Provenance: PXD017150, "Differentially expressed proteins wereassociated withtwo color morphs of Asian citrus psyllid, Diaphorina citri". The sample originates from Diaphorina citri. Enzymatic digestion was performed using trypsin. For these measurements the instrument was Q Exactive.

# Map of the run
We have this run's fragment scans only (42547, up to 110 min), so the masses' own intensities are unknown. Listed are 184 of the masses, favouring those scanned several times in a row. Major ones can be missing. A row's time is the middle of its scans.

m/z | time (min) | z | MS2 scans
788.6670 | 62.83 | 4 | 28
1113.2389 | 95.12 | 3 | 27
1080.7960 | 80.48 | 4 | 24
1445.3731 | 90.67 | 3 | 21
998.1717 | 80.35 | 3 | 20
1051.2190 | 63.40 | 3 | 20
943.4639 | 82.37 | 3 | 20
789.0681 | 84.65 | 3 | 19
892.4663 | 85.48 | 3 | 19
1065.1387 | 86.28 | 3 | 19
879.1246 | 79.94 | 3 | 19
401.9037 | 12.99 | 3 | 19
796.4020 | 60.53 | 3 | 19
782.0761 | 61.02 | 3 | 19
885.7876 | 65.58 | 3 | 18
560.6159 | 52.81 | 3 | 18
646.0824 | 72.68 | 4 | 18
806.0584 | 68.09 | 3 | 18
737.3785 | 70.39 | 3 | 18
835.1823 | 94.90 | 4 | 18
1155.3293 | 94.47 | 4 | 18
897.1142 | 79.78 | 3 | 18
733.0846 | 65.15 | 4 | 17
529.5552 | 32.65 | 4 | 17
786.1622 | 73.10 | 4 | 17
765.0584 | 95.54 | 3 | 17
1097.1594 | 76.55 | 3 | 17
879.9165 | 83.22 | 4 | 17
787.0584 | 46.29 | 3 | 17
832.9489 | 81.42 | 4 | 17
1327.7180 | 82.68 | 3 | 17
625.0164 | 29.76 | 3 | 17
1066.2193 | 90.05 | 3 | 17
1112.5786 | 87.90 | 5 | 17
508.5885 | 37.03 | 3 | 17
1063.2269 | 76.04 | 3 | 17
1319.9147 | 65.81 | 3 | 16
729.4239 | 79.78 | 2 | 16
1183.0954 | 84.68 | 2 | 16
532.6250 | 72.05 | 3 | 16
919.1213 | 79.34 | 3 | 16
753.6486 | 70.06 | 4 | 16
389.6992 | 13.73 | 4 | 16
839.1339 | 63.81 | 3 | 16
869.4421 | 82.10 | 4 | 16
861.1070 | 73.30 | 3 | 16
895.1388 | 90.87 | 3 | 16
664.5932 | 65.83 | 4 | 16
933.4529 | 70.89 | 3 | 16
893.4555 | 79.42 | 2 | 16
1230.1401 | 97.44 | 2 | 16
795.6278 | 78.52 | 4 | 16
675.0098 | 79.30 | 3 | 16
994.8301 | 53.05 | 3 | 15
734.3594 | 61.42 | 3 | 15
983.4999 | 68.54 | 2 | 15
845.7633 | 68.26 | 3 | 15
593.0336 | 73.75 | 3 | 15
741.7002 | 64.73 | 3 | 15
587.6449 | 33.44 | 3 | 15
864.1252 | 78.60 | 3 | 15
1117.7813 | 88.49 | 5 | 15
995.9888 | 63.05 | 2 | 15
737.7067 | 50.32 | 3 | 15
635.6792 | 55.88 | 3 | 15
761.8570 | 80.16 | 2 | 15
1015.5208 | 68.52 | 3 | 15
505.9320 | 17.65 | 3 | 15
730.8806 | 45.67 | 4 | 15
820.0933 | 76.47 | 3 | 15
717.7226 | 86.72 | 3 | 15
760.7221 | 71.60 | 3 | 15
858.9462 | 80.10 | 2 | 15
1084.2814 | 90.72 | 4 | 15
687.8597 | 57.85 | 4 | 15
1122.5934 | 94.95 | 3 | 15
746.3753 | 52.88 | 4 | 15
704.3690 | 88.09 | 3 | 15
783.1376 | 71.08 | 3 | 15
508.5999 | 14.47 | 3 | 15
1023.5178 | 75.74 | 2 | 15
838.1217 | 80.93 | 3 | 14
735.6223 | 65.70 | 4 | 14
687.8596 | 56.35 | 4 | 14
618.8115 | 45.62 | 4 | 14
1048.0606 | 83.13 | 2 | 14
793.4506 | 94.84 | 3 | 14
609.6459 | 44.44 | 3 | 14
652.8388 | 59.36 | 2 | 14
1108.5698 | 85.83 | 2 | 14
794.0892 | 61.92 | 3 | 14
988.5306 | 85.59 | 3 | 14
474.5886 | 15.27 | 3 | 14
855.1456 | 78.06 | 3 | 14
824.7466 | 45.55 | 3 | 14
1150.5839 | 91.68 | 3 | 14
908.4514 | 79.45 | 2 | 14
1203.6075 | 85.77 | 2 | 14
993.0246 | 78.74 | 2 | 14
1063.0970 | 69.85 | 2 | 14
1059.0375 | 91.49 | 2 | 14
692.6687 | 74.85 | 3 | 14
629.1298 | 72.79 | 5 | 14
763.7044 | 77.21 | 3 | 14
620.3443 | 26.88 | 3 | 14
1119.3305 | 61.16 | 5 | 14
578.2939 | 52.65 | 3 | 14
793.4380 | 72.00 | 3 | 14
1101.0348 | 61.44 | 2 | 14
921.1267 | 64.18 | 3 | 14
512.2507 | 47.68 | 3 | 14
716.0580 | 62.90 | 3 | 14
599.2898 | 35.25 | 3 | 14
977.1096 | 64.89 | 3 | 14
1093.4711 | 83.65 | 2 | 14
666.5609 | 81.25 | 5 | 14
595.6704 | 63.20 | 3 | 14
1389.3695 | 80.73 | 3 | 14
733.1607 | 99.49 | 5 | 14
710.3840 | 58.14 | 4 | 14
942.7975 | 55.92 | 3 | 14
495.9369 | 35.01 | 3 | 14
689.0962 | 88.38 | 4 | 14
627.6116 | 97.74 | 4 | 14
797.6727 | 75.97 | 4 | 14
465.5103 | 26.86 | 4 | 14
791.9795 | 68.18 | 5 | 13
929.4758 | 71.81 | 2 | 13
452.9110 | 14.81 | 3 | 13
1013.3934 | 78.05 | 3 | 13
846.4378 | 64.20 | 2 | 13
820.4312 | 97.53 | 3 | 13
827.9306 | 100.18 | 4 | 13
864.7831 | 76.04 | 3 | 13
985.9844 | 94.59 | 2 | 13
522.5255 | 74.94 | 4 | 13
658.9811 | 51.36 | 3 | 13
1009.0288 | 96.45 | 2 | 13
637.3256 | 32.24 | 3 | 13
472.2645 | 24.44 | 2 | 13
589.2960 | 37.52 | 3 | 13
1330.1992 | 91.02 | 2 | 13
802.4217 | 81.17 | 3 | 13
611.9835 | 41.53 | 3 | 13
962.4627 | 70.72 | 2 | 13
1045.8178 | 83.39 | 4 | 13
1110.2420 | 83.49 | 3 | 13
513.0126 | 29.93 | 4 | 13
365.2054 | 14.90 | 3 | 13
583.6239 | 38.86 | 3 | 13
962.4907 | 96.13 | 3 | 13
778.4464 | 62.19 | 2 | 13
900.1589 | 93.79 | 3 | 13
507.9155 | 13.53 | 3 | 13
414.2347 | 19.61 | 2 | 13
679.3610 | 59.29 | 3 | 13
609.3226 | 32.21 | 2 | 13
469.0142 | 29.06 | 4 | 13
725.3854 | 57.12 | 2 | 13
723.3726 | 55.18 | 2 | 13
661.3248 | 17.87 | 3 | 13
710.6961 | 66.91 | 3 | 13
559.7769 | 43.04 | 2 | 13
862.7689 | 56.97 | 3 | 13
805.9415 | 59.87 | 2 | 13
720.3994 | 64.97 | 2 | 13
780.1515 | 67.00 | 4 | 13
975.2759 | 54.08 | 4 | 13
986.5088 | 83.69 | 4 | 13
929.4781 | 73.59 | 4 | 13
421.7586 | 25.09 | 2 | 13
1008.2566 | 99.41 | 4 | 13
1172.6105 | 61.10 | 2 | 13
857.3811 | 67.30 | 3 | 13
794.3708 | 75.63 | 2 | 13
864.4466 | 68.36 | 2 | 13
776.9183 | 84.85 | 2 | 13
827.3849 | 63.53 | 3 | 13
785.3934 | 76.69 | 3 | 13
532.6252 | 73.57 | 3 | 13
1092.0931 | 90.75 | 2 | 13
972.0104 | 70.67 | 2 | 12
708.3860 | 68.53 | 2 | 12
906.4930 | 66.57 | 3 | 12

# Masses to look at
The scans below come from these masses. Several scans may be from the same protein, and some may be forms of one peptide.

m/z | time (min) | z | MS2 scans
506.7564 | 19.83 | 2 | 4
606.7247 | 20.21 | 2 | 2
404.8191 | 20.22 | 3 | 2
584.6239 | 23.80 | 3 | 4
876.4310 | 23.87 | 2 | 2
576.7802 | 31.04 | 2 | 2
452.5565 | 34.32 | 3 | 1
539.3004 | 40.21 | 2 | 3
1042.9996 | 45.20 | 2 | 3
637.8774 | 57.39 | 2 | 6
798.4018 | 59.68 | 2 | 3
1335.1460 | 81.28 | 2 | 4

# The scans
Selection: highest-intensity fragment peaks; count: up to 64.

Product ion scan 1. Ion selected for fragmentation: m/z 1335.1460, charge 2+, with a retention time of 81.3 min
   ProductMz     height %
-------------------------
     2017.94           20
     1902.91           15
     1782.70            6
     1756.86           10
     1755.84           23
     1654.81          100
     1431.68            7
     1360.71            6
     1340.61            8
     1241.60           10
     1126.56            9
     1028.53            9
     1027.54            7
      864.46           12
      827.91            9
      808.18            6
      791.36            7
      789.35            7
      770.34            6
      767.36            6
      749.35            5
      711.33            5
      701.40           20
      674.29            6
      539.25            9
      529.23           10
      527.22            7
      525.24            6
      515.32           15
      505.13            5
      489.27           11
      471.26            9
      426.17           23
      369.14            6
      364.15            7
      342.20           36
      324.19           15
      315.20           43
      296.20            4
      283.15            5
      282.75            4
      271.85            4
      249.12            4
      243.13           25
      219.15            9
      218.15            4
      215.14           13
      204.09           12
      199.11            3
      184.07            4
Peak annotations:
- 218.15: y2 +AK
- 315.20: y3 +P
- 515.32: y5 +SL
- 701.40: y6 +W
- 864.46: y7 +Y
- 1027.54: y8 +Y
- 1654.81: y14
- 827.91: y14^2
- 1755.84: y15 +T
- 1902.91: y16 +F
- 2017.94: y17 +D
- 243.13: b2 +EI
- 342.20: b3 +V
- 489.27: b4 +F
- 767.36: b6 +YD
- 324.19: b3-H2O
- 471.26: b4-H2O
- 749.35: b6-H2O
- 215.14: a2
- 199.11: internal TP
- 249.12: internal FT
- 364.15: internal DFT
- 426.17: internal FYD
- 527.22: internal YDFT
- 529.23: internal PTSQD
Call: EIVFYDFTPTSQDVYYWSLPAK (0.99)

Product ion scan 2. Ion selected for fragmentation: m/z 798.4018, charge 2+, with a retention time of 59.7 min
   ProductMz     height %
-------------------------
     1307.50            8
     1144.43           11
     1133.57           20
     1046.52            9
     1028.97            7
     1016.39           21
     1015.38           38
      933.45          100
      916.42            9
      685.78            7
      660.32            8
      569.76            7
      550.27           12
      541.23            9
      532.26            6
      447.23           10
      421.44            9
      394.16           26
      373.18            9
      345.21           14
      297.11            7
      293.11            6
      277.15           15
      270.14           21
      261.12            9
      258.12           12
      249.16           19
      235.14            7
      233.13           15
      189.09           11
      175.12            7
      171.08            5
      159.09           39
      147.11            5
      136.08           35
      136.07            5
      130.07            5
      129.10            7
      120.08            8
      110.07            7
Peak annotations:
- 175.12: y1 +R
- 447.23: y4 +TGN
- 933.45: y8
- 1133.57: y10 +SL
- 660.32: y11^2 +W
- 277.15: b2 +LY
- 550.27: b4 +WS
- 916.42: y8-NH3
- 532.26: b4-H2O
- 249.16: a2
- 120.08: F immonium
- 136.08: Y immonium
- 159.09: W immonium
Call: LYWSLPNQFTGNR (0.99)

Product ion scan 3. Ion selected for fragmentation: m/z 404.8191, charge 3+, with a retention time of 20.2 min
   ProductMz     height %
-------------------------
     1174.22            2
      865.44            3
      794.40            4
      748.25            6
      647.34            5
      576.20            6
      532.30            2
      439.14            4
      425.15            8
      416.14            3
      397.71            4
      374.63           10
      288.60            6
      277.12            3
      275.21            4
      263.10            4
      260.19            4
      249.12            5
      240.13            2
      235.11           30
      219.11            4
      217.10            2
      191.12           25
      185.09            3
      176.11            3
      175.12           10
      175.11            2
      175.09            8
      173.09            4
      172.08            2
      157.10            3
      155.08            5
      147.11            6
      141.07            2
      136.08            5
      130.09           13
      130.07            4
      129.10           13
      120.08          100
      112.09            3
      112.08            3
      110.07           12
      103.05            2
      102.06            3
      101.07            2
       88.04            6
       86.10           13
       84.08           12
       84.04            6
Peak annotations:
- 175.12: y1 +R
- 439.14: y3 +C(+45.99)D
- 576.20: y4 +H
- 288.60: y4^2
- 748.25: y6 +GD
- 374.63: y6^2
- 425.15: y7^2 +T
- 263.10: b2 +DF
- 416.14: y7-H2O^2
- 88.04: a1
- 235.11: a2
- 249.12: internal FT
- 110.07: H immonium
- 112.09: R-NH3 immonium
- 120.08: F immonium
Call: DFTTGDHC(+45.99)DR (0.99)

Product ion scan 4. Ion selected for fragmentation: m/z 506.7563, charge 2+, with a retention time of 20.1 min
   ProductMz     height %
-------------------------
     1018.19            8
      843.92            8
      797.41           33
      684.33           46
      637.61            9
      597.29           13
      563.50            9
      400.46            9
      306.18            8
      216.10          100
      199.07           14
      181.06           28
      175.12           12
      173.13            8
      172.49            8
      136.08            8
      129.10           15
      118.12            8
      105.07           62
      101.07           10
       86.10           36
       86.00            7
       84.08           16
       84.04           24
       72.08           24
Peak annotations:
- 175.12: y1 +R
- 597.29: y5
- 684.33: y6 +S
- 797.41: y7 +I
- 216.10: b2 +SQ
- 199.07: b2-NH3
- 84.04: Q-NH3 immonium
- 86.10: L/I immonium
- 101.07: Q immonium
Call: SQISSSFTR (0.99)

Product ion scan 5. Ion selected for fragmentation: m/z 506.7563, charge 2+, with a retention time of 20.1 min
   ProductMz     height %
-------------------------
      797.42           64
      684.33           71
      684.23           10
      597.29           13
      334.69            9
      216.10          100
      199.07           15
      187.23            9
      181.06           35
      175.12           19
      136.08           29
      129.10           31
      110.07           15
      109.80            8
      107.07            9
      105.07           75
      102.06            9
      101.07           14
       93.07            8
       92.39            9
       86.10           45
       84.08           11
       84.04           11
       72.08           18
The same precursor as scan 4 and at about the same time. Shared peaks include scan 4's b2, y1, y5, y6 and y7.
Peak annotations:
- 175.12: y1 +R
- 597.29: y5
- 684.33: y6 +S
- 797.42: y7 +I
- 216.10: b2 +SQ
- 199.07: b2-NH3
- 84.04: Q-NH3 immonium
- 86.10: L/I immonium
- 101.07: Q immonium
Call: SQISSSFTR (0.99)

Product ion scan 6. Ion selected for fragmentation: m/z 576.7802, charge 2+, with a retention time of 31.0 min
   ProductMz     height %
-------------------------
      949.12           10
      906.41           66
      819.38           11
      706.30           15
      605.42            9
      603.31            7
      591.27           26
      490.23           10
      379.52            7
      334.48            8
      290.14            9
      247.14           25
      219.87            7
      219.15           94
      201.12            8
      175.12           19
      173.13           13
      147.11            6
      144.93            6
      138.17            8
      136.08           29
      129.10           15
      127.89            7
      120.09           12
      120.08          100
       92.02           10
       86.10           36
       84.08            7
Peak annotations:
- 175.12: y1 +R
- 290.14: y2 +D
- 490.23: y4 +AE
- 591.27: y5 +T
- 706.30: y6 +D
- 819.38: y7 +L
- 906.41: y8 +S
- 247.14: b2 +FV
- 219.15: a2
- 173.13: internal SL-CO
- 201.12: internal SL
- 86.10: L/I immonium
- 120.08: F immonium
Call: FVSLDTAEDR (0.99)

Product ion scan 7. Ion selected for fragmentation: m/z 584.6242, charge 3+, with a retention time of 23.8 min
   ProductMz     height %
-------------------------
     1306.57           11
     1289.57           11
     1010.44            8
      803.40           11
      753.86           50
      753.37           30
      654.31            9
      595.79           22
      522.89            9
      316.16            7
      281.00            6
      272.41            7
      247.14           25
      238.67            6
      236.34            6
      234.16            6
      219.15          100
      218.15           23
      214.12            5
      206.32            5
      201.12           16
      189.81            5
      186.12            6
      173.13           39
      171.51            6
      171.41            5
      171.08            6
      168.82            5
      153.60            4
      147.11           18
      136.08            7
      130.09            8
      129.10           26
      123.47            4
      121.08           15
Peak annotations:
- 147.11: y1 +K
- 218.15: y2 +A
- 595.79: y11^2
- 753.37: y14^2 +SLD
- 247.14: b2 +FV
- 129.10: y1-H2O
- 130.09: y1-NH3
- 201.12: y2-NH3
- 316.16: b3-H2O
- 219.15: a2
Call: FVSLDTAEDRNTGQAK (0.90)

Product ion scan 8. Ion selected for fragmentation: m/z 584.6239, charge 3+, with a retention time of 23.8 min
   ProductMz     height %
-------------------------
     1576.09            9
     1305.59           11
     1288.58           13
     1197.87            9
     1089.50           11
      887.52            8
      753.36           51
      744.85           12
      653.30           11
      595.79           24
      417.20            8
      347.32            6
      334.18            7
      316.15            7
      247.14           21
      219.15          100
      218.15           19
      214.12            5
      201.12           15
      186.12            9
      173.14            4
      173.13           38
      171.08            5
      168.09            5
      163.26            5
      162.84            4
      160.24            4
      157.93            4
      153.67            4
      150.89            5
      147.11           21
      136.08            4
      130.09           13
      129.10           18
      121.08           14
The same precursor as scan 7 and at about the same time. Shared peaks include scan 7's b2, y1, y2, y11^2 and y14^2.
Peak annotations:
- 147.11: y1 +K
- 218.15: y2 +A
- 595.79: y11^2
- 1305.59: y12 +D
- 653.30: y12^2
- 753.36: y14^2 +SL
- 247.14: b2 +FV
- 334.18: b3 +S
- 129.10: y1-H2O
- 130.09: y1-NH3
- 201.12: y2-NH3
- 1288.58: y12-NH3
- 744.85: y14-NH3^2
- 219.15: a2
- 316.15: internal SLD
Call: FVSLDTAEDRNTGQAK (0.90)

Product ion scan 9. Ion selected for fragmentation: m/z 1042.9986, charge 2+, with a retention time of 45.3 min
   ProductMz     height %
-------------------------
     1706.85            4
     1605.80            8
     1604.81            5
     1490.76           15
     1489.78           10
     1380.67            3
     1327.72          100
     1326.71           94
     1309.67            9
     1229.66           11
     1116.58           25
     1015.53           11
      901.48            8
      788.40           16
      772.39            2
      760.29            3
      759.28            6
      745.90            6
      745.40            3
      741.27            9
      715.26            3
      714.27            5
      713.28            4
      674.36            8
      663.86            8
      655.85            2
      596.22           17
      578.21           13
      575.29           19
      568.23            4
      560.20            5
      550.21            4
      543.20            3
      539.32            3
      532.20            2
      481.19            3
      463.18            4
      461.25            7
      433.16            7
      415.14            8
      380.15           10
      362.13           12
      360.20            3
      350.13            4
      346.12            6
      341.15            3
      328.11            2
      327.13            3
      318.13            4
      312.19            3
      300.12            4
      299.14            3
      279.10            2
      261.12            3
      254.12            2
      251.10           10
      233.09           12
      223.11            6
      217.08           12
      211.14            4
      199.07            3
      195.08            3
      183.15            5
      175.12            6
Peak annotations:
- 175.12: y1 +R
- 360.20: y3 +NA
- 461.25: y4 +T
- 575.29: y5 +N
- 674.36: y6 +V
- 788.40: y7 +N
- 901.48: y8 +L
- 1015.53: y9 +N
- 1116.58: y10 +T
- 1229.66: y11 +I
- 1326.71: y12 +P
- 663.86: y12^2
- 1489.78: y13 +Y
- 745.40: y13^2
- 1604.81: y14 +D
- 251.10: b2 +YS
- 380.15: b3 +E
- 481.19: b4 +T
- 596.22: b5 +D
- 759.28: b6 +Y
- 1309.67: y12-NH3
- 233.09: b2-H2O
- 362.13: b3-H2O
- 463.18: b4-H2O
- 578.21: b5-H2O
- 741.27: b6-H2O
- 223.11: a2
- 568.23: a5
- 183.15: internal PI-CO
- 199.07: internal SE-H2O
- 211.14: internal PI
- 217.08: internal SE
- 261.12: internal YP
- 279.10: internal DY
- 300.12: internal SET-H2O
- 312.19: internal PIT
- 318.13: internal SET
- 328.11: internal ETD-H2O
- 346.12: internal ETD
- 433.16: internal SETD
- 539.32: internal PITNL
- 745.90: y13^2+i
- 1327.72: y12+i
Call: YSETDYPITNLNVNTNAR (0.99)

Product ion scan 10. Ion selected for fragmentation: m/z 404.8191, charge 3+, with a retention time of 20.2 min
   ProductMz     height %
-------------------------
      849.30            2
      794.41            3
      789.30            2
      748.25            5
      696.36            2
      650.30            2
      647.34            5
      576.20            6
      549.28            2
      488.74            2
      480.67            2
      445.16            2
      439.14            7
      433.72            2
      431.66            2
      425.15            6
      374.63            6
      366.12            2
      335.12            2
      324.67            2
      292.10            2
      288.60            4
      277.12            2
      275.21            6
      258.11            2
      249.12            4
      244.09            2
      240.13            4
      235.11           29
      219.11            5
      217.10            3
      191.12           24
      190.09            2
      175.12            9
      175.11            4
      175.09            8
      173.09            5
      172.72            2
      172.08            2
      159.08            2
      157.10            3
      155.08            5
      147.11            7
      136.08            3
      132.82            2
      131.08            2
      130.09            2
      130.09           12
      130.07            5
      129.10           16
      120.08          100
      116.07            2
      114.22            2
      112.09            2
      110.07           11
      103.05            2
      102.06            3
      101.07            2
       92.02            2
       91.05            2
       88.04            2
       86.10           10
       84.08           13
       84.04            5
Same precursor as scan 3 and at about the same time. Shared peaks include scan 3's y1, y3, y4, y4^2, y6, y6^2 and y7^2.
Peak annotations:
- 175.12: y1 +R
- 439.14: y3 +C(+45.99)D
- 576.20: y4 +H
- 288.60: y4^2
- 748.25: y6 +GD
- 374.63: y6^2
- 849.30: y7 +T
- 425.15: y7^2
- 88.04: a1
- 235.11: a2
- 131.08: internal TG-CO
- 159.08: internal TG
- 249.12: internal FT
- 110.07: H immonium
- 112.09: R-NH3 immonium
- 120.08: F immonium
Call: DFTTGDHC(+45.99)DR (0.99)

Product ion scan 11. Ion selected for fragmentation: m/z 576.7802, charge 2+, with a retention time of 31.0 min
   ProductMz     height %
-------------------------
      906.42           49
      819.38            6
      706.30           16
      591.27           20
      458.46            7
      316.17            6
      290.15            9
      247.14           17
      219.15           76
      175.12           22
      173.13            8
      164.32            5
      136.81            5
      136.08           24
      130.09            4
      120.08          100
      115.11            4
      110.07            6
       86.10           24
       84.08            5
Same precursor as scan 6 and at about the same time. Shared peaks include scan 6's b2, y1, y2, y5, y6, y7 and y8.
Peak annotations:
- 175.12: y1 +R
- 290.15: y2 +D
- 591.27: y5 +TAE
- 706.30: y6 +D
- 819.38: y7 +L
- 906.42: y8 +S
- 247.14: b2 +FV
- 316.17: b3-H2O
- 219.15: a2
- 86.10: L/I immonium
- 120.08: F immonium
Call: FVSLDTAEDR (0.99)

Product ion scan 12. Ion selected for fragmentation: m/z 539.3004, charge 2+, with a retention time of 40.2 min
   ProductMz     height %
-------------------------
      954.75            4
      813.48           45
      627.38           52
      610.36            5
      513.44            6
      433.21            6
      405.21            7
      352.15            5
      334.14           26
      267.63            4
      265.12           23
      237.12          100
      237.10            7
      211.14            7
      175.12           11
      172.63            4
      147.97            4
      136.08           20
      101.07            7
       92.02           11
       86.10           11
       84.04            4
Peak annotations:
- 175.12: y1 +R
- 627.38: y5
- 813.48: y7 +SV
- 265.12: b2 +TY
- 352.15: b3 +S
- 610.36: y5-NH3
- 334.14: b3-H2O
- 433.21: b4-H2O
- 237.12: a2
- 211.14: internal PL
- 84.04: E-H2O immonium
- 86.10: L/I immonium
- 136.08: Y immonium
Call: TYSVPLIER (0.99)

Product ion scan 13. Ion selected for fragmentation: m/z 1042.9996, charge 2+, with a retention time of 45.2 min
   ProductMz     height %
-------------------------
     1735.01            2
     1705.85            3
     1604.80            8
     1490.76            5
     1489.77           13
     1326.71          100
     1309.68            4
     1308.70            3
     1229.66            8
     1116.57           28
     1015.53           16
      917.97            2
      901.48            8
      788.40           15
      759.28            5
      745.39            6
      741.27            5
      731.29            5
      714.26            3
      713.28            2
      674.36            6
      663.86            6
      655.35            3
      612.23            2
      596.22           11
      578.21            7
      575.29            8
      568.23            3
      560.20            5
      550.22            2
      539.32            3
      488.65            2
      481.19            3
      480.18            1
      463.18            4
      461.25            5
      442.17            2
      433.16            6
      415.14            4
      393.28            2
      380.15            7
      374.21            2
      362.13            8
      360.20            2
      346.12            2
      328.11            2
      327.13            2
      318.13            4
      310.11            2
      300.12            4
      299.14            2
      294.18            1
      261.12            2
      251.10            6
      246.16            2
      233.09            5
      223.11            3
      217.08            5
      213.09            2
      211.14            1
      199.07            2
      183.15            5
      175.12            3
The same precursor as scan 9 and at about the same time. Shared peaks include scan 9's y9, y10, y11, y12, y12^2, y13, y13^2 and y14.
Peak annotations:
- 175.12: y1 +R
- 246.16: y2 +A
- 360.20: y3 +N
- 461.25: y4 +T
- 575.29: y5 +N
- 674.36: y6 +V
- 788.40: y7 +N
- 901.48: y8 +L
- 1015.53: y9 +N
- 1116.57: y10 +T
- 1229.66: y11 +I
- 1326.71: y12 +P
- 663.86: y12^2
- 1489.77: y13 +Y
- 745.39: y13^2
- 1604.80: y14 +D
- 1705.85: y15 +T
- 251.10: b2 +YS
- 380.15: b3 +E
- 481.19: b4 +T
- 596.22: b5 +D
- 759.28: b6 +Y
- 1308.70: y12-H2O
- 1309.68: y12-NH3
- 655.35: y12-NH3^2
- 233.09: b2-H2O
- 362.13: b3-H2O
- 463.18: b4-H2O
- 578.21: b5-H2O
- 741.27: b6-H2O
- 223.11: a2
- 568.23: a5
- 731.29: a6
- 183.15: internal PI-CO
- 199.07: internal SE-H2O
- 211.14: internal PI
- 217.08: internal SE
- 261.12: internal YP
- 300.12: internal SET-H2O
- 318.13: internal SET
- 328.11: internal ETD-H2O
- 346.12: internal ETD
- 374.21: internal YPI
- 433.16: internal SETD
- 539.32: internal PITNL
Call: YSETDYPITNLNVNTNAR (0.99)

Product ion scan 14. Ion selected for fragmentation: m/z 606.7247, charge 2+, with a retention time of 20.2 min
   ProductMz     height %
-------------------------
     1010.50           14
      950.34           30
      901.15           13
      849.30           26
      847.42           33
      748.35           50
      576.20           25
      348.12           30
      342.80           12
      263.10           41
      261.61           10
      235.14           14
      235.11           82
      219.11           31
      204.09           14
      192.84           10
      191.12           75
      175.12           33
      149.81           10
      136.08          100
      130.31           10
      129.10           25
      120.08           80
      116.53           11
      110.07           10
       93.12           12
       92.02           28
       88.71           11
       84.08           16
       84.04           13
Same neutral mass as scan 3, in a different charge state and at about the same time. Recurring here: scan 3's b2, y1 and y4.
Peak annotations:
- 175.12: y1 +R
- 576.20: y4 +HC(+45.99)D
- 849.30: y7 +TGD
- 950.34: y8 +T
- 263.10: b2 +DF
- 235.11: a2
- 110.07: H immonium
- 120.08: F immonium
Call: DFTTGDHC(+45.99)DR (0.90)

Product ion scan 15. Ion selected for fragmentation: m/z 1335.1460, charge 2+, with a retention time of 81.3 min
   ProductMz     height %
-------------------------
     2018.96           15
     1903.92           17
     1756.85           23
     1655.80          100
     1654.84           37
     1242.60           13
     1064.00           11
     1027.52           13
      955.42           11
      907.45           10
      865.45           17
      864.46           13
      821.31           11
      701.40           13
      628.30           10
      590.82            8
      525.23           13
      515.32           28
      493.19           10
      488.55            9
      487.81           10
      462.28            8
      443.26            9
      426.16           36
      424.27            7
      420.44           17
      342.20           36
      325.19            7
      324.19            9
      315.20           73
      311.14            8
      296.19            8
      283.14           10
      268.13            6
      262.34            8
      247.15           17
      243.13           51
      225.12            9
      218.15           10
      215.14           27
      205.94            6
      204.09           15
Same precursor as scan 1 and at about the same time. Recurring here: that scan's b3, y2, y3, y5, y6, y7, y8 and y14.
Peak annotations:
- 218.15: y2 +AK
- 315.20: y3 +P
- 515.32: y5 +SL
- 701.40: y6 +W
- 864.46: y7 +Y
- 1027.52: y8 +Y
- 1654.84: y14
- 243.13: b2 +EI
- 342.20: b3 +V
- 225.12: b2-H2O
- 324.19: b3-H2O
- 215.14: a2
- 247.15: internal VF
- 283.14: internal FY-CO
- 311.14: internal FY
- 426.16: internal FYD
- 525.23: internal VFYD
Call: EIVFYDFTPTSQDVYYWSLPAK (0.90)

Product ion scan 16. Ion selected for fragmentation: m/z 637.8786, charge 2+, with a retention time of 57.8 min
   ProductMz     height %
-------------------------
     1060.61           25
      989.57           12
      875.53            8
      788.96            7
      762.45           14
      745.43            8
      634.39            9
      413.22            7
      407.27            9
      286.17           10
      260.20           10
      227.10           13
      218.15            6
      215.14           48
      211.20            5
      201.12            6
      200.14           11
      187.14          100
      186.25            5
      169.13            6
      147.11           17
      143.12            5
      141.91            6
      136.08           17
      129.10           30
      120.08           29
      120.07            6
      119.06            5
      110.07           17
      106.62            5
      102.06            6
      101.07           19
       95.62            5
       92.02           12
Peak annotations:
- 147.11: y1 +K
- 260.20: y2 +I
- 407.27: y3 +F
- 634.39: y5 +NI
- 762.45: y6 +Q
- 875.53: y7 +I
- 989.57: y8 +N
- 1060.61: y9 +A
- 215.14: b2 +TL
- 286.17: b3 +A
- 129.10: y1-H2O
- 745.43: y6-NH3
- 187.14: a2
- 101.07: Q immonium
- 120.08: F immonium
Call: TLANIQNIFIK (0.99)

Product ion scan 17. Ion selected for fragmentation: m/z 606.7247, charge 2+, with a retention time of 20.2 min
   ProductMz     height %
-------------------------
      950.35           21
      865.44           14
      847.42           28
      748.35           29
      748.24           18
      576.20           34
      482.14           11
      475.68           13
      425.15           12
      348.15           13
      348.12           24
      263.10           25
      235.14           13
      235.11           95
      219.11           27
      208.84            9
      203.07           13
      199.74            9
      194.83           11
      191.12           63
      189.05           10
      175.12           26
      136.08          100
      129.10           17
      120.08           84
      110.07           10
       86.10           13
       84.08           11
The same precursor as scan 14 and at about the same time. Recurring here: that scan's b2, y1, y4 and y8.
Peak annotations:
- 175.12: y1 +R
- 576.20: y4 +HC(+45.99)D
- 425.15: y7^2 +TGD
- 950.35: y8 +T
- 475.68: y8^2
- 263.10: b2 +DF
- 235.11: a2
- 110.07: H immonium
- 120.08: F immonium
Call: DFTTGDHC(+45.99)DR (0.99)

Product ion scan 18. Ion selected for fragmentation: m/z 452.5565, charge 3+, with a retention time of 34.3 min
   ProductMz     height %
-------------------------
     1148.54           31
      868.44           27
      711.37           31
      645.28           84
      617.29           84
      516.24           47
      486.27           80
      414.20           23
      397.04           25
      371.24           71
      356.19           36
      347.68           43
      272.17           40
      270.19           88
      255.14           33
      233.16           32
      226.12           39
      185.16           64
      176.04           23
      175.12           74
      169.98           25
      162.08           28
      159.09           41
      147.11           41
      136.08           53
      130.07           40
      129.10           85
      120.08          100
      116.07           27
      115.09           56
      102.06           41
Peak annotations:
- 175.12: y1 +R
- 272.17: y2 +P
- 371.24: y3 +V
- 486.27: y4 +D
- 711.37: y6 +PQ
- 356.19: y6^2
- 270.19: b2 +RI
- 516.24: b4 +PC(+45.99)
- 645.28: b5 +E
- 255.14: y2-NH3
- 347.68: y6-NH3^2
- 617.29: a5
- 226.12: internal PQ
- 102.06: E immonium
Call: RIPC(+45.99)EPQDVPR (0.99)

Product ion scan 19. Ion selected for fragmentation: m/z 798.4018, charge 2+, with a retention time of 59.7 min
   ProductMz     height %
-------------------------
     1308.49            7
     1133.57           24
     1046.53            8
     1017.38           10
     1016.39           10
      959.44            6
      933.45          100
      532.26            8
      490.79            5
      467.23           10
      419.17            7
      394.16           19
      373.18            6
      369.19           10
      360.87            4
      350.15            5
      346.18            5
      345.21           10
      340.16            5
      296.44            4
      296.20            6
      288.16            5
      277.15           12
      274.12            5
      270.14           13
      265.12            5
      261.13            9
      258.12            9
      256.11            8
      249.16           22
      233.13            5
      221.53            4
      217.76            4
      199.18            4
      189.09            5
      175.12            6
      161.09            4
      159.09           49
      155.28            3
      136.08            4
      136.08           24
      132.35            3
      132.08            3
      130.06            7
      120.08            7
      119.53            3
The same precursor as scan 2 and at about the same time. Recurring here: scan 2's b2, y1, y8 and y10.
Peak annotations:
- 175.12: y1 +R
- 346.18: y3 +GN
- 933.45: y8
- 467.23: y8^2
- 1046.53: y9 +L
- 1133.57: y10 +S
- 277.15: b2 +LY
- 532.26: b4-H2O
- 249.16: a2
- 256.11: internal WS-H2O
- 274.12: internal WS
- 340.16: internal PNQ
- 350.15: internal YW
- 120.08: F immonium
- 136.08: Y immonium
- 159.09: W immonium
Call: LYWSLPNQFTGNR (0.99)

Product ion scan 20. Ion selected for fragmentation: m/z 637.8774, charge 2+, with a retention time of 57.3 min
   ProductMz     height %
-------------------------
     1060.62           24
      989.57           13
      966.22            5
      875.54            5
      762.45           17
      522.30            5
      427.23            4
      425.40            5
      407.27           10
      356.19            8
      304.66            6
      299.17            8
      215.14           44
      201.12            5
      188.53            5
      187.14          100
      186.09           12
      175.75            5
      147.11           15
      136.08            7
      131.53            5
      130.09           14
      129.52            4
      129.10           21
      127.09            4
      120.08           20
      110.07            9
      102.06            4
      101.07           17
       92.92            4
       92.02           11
Same precursor as scan 16. Shared peaks include scan 16's b2, y1, y3, y6, y7, y8 and y9.
Peak annotations:
- 147.11: y1 +K
- 407.27: y3 +FI
- 762.45: y6 +QNI
- 875.54: y7 +I
- 989.57: y8 +N
- 1060.62: y9 +A
- 215.14: b2 +TL
- 129.10: y1-H2O
- 130.09: y1-NH3
- 522.30: y9-NH3^2
- 187.14: a2
- 186.09: internal AN
- 299.17: internal LAN
- 356.19: internal NIQ
- 427.23: internal ANIQ
- 101.07: Q immonium
- 120.08: F immonium
Call: TLANIQNIFIK (0.99)

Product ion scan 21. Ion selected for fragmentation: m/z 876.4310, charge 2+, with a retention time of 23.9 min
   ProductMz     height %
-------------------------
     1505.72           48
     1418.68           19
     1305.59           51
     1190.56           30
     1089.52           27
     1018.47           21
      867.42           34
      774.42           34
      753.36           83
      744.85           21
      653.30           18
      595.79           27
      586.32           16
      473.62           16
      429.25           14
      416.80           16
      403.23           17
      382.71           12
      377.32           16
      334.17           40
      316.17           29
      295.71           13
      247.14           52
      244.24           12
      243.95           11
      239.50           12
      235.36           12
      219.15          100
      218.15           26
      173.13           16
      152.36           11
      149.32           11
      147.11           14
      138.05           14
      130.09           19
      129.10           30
The same neutral mass as scan 8, at another charge and at about the same time. The peaks in common include scan 8's b2, b3, y1, y2, y11^2, y12, y12^2 and y14^2.
Peak annotations:
- 147.11: y1 +K
- 218.15: y2 +A
- 403.23: y4 +GQ
- 774.42: y7 +RNT
- 1018.47: y9 +ED
- 1089.52: y10 +A
- 1190.56: y11 +T
- 595.79: y11^2
- 1305.59: y12 +D
- 653.30: y12^2
- 1418.68: y13 +L
- 1505.72: y14 +S
- 753.36: y14^2
- 247.14: b2 +FV
- 334.17: b3 +S
- 129.10: y1-H2O
- 130.09: y1-NH3
- 744.85: y14-NH3^2
- 316.17: b3-H2O
- 429.25: b4-H2O
- 219.15: a2
- 867.42: parent-H2O^2
Call: FVSLDTAEDRNTGQAK (0.99)

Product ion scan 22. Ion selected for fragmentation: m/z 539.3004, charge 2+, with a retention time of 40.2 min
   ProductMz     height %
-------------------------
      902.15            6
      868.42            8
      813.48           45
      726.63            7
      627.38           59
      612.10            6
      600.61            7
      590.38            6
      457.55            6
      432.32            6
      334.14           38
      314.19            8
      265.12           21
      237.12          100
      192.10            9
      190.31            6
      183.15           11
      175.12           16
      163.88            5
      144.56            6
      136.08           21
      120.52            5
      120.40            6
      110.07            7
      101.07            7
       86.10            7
Same precursor as scan 12 and at about the same time. Shared peaks include scan 12's b2, y1, y5 and y7.
Peak annotations:
- 175.12: y1 +R
- 627.38: y5
- 314.19: y5^2
- 813.48: y7 +SV
- 265.12: b2 +TY
- 334.14: b3-H2O
- 237.12: a2
- 86.10: L/I immonium
- 136.08: Y immonium
Call: TYSVPLIER (0.90)

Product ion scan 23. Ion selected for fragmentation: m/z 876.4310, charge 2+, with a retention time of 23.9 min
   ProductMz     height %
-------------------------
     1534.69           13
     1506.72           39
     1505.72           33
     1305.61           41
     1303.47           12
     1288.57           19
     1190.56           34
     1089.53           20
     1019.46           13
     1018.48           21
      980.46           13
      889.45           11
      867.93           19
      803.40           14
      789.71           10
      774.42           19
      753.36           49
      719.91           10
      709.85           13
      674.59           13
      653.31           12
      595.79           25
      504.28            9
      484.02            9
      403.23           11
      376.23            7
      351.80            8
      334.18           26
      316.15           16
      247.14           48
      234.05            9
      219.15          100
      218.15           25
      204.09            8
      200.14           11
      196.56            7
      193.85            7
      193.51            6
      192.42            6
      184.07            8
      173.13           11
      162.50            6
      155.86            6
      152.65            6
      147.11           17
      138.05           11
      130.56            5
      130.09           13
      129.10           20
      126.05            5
Same precursor as scan 21 and at about the same time. Recurring here: that scan's y9, y10, y11, y11^2, y12, y12^2, y14 and y14^2.
Peak annotations:
- 147.11: y1 +K
- 218.15: y2 +A
- 403.23: y4 +GQ
- 504.28: y5 +T
- 774.42: y7 +RN
- 889.45: y8 +D
- 1018.48: y9 +E
- 1089.53: y10 +A
- 1190.56: y11 +T
- 595.79: y11^2
- 1305.61: y12 +D
- 653.31: y12^2
- 709.85: y13^2 +L
- 1505.72: y14 +S
- 753.36: y14^2
- 247.14: b2 +FV
- 334.18: b3 +S
- 1534.69: b14
- 129.10: y1-H2O
- 130.09: y1-NH3
- 200.14: y2-H2O
- 1288.57: y12-NH3
- 219.15: a2
- 1506.72: a14
- 867.93: parent-NH3^2
- 316.15: internal SLD
Call: FVSLDTAEDRNTGQAK (0.99)

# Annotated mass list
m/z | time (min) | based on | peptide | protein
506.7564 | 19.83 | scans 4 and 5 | SQISSSFTR | Basement membrane-specific heparan sulfate proteoglycan core protein (A0A3Q0ITJ2)
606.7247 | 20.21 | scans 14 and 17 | DFTTGDHC(+45.99)DR | Basement membrane-specific heparan sulfate proteoglycan core protein (A0A3Q0ITJ2)
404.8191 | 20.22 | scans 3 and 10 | DFTTGDHC(+45.99)DR | Basement membrane-specific heparan sulfate proteoglycan core protein (A0A3Q0ITJ2)
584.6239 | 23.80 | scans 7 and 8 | FVSLDTAEDRNTGQAK | Basement membrane-specific heparan sulfate proteoglycan core protein (A0A3Q0ITJ2)
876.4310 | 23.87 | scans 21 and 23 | FVSLDTAEDRNTGQAK | Basement membrane-specific heparan sulfate proteoglycan core protein (A0A3Q0ITJ2)
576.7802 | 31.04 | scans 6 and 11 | FVSLDTAEDR | Basement membrane-specific heparan sulfate proteoglycan core protein (A0A3Q0ITJ2)
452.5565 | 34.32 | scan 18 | RIPC(+45.99)EPQDVPR | Basement membrane-specific heparan sulfate proteoglycan core protein (A0A3Q0ITJ2)
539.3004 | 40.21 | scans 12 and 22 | TYSVPLIER | Basement membrane-specific heparan sulfate proteoglycan core protein (A0A3Q0ITJ2)
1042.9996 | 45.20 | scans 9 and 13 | YSETDYPITNLNVNTNAR | Basement membrane-specific heparan sulfate proteoglycan core protein (A0A3Q0ITJ2)
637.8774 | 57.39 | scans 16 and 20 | TLANIQNIFIK | Basement membrane-specific heparan sulfate proteoglycan core protein (A0A3Q0ITJ2)
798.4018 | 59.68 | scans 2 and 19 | LYWSLPNQFTGNR | Basement membrane-specific heparan sulfate proteoglycan core protein (A0A3Q0ITJ2)
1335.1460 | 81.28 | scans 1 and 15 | EIVFYDFTPTSQDVYYWSLPAK | Basement membrane-specific heparan sulfate proteoglycan core protein (A0A3Q0ITJ2)

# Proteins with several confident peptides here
- Scans 1, 2, 3, 4, 5, 6, 7, 8, 9, 10, 11, 12, 13, 14, 15, 16, 17, 18, 19, 20, 21, 22 and 23: 10 peptides of Basement membrane-specific heparan sulfate proteoglycan core protein (LOC103509453, A0A3Q0ITJ2). These scans cover residues 671-679, 689-728, 814-824, 838-853, 917-926, 938-948, 1063-1075 and 1127-1135 of its 3125 residues.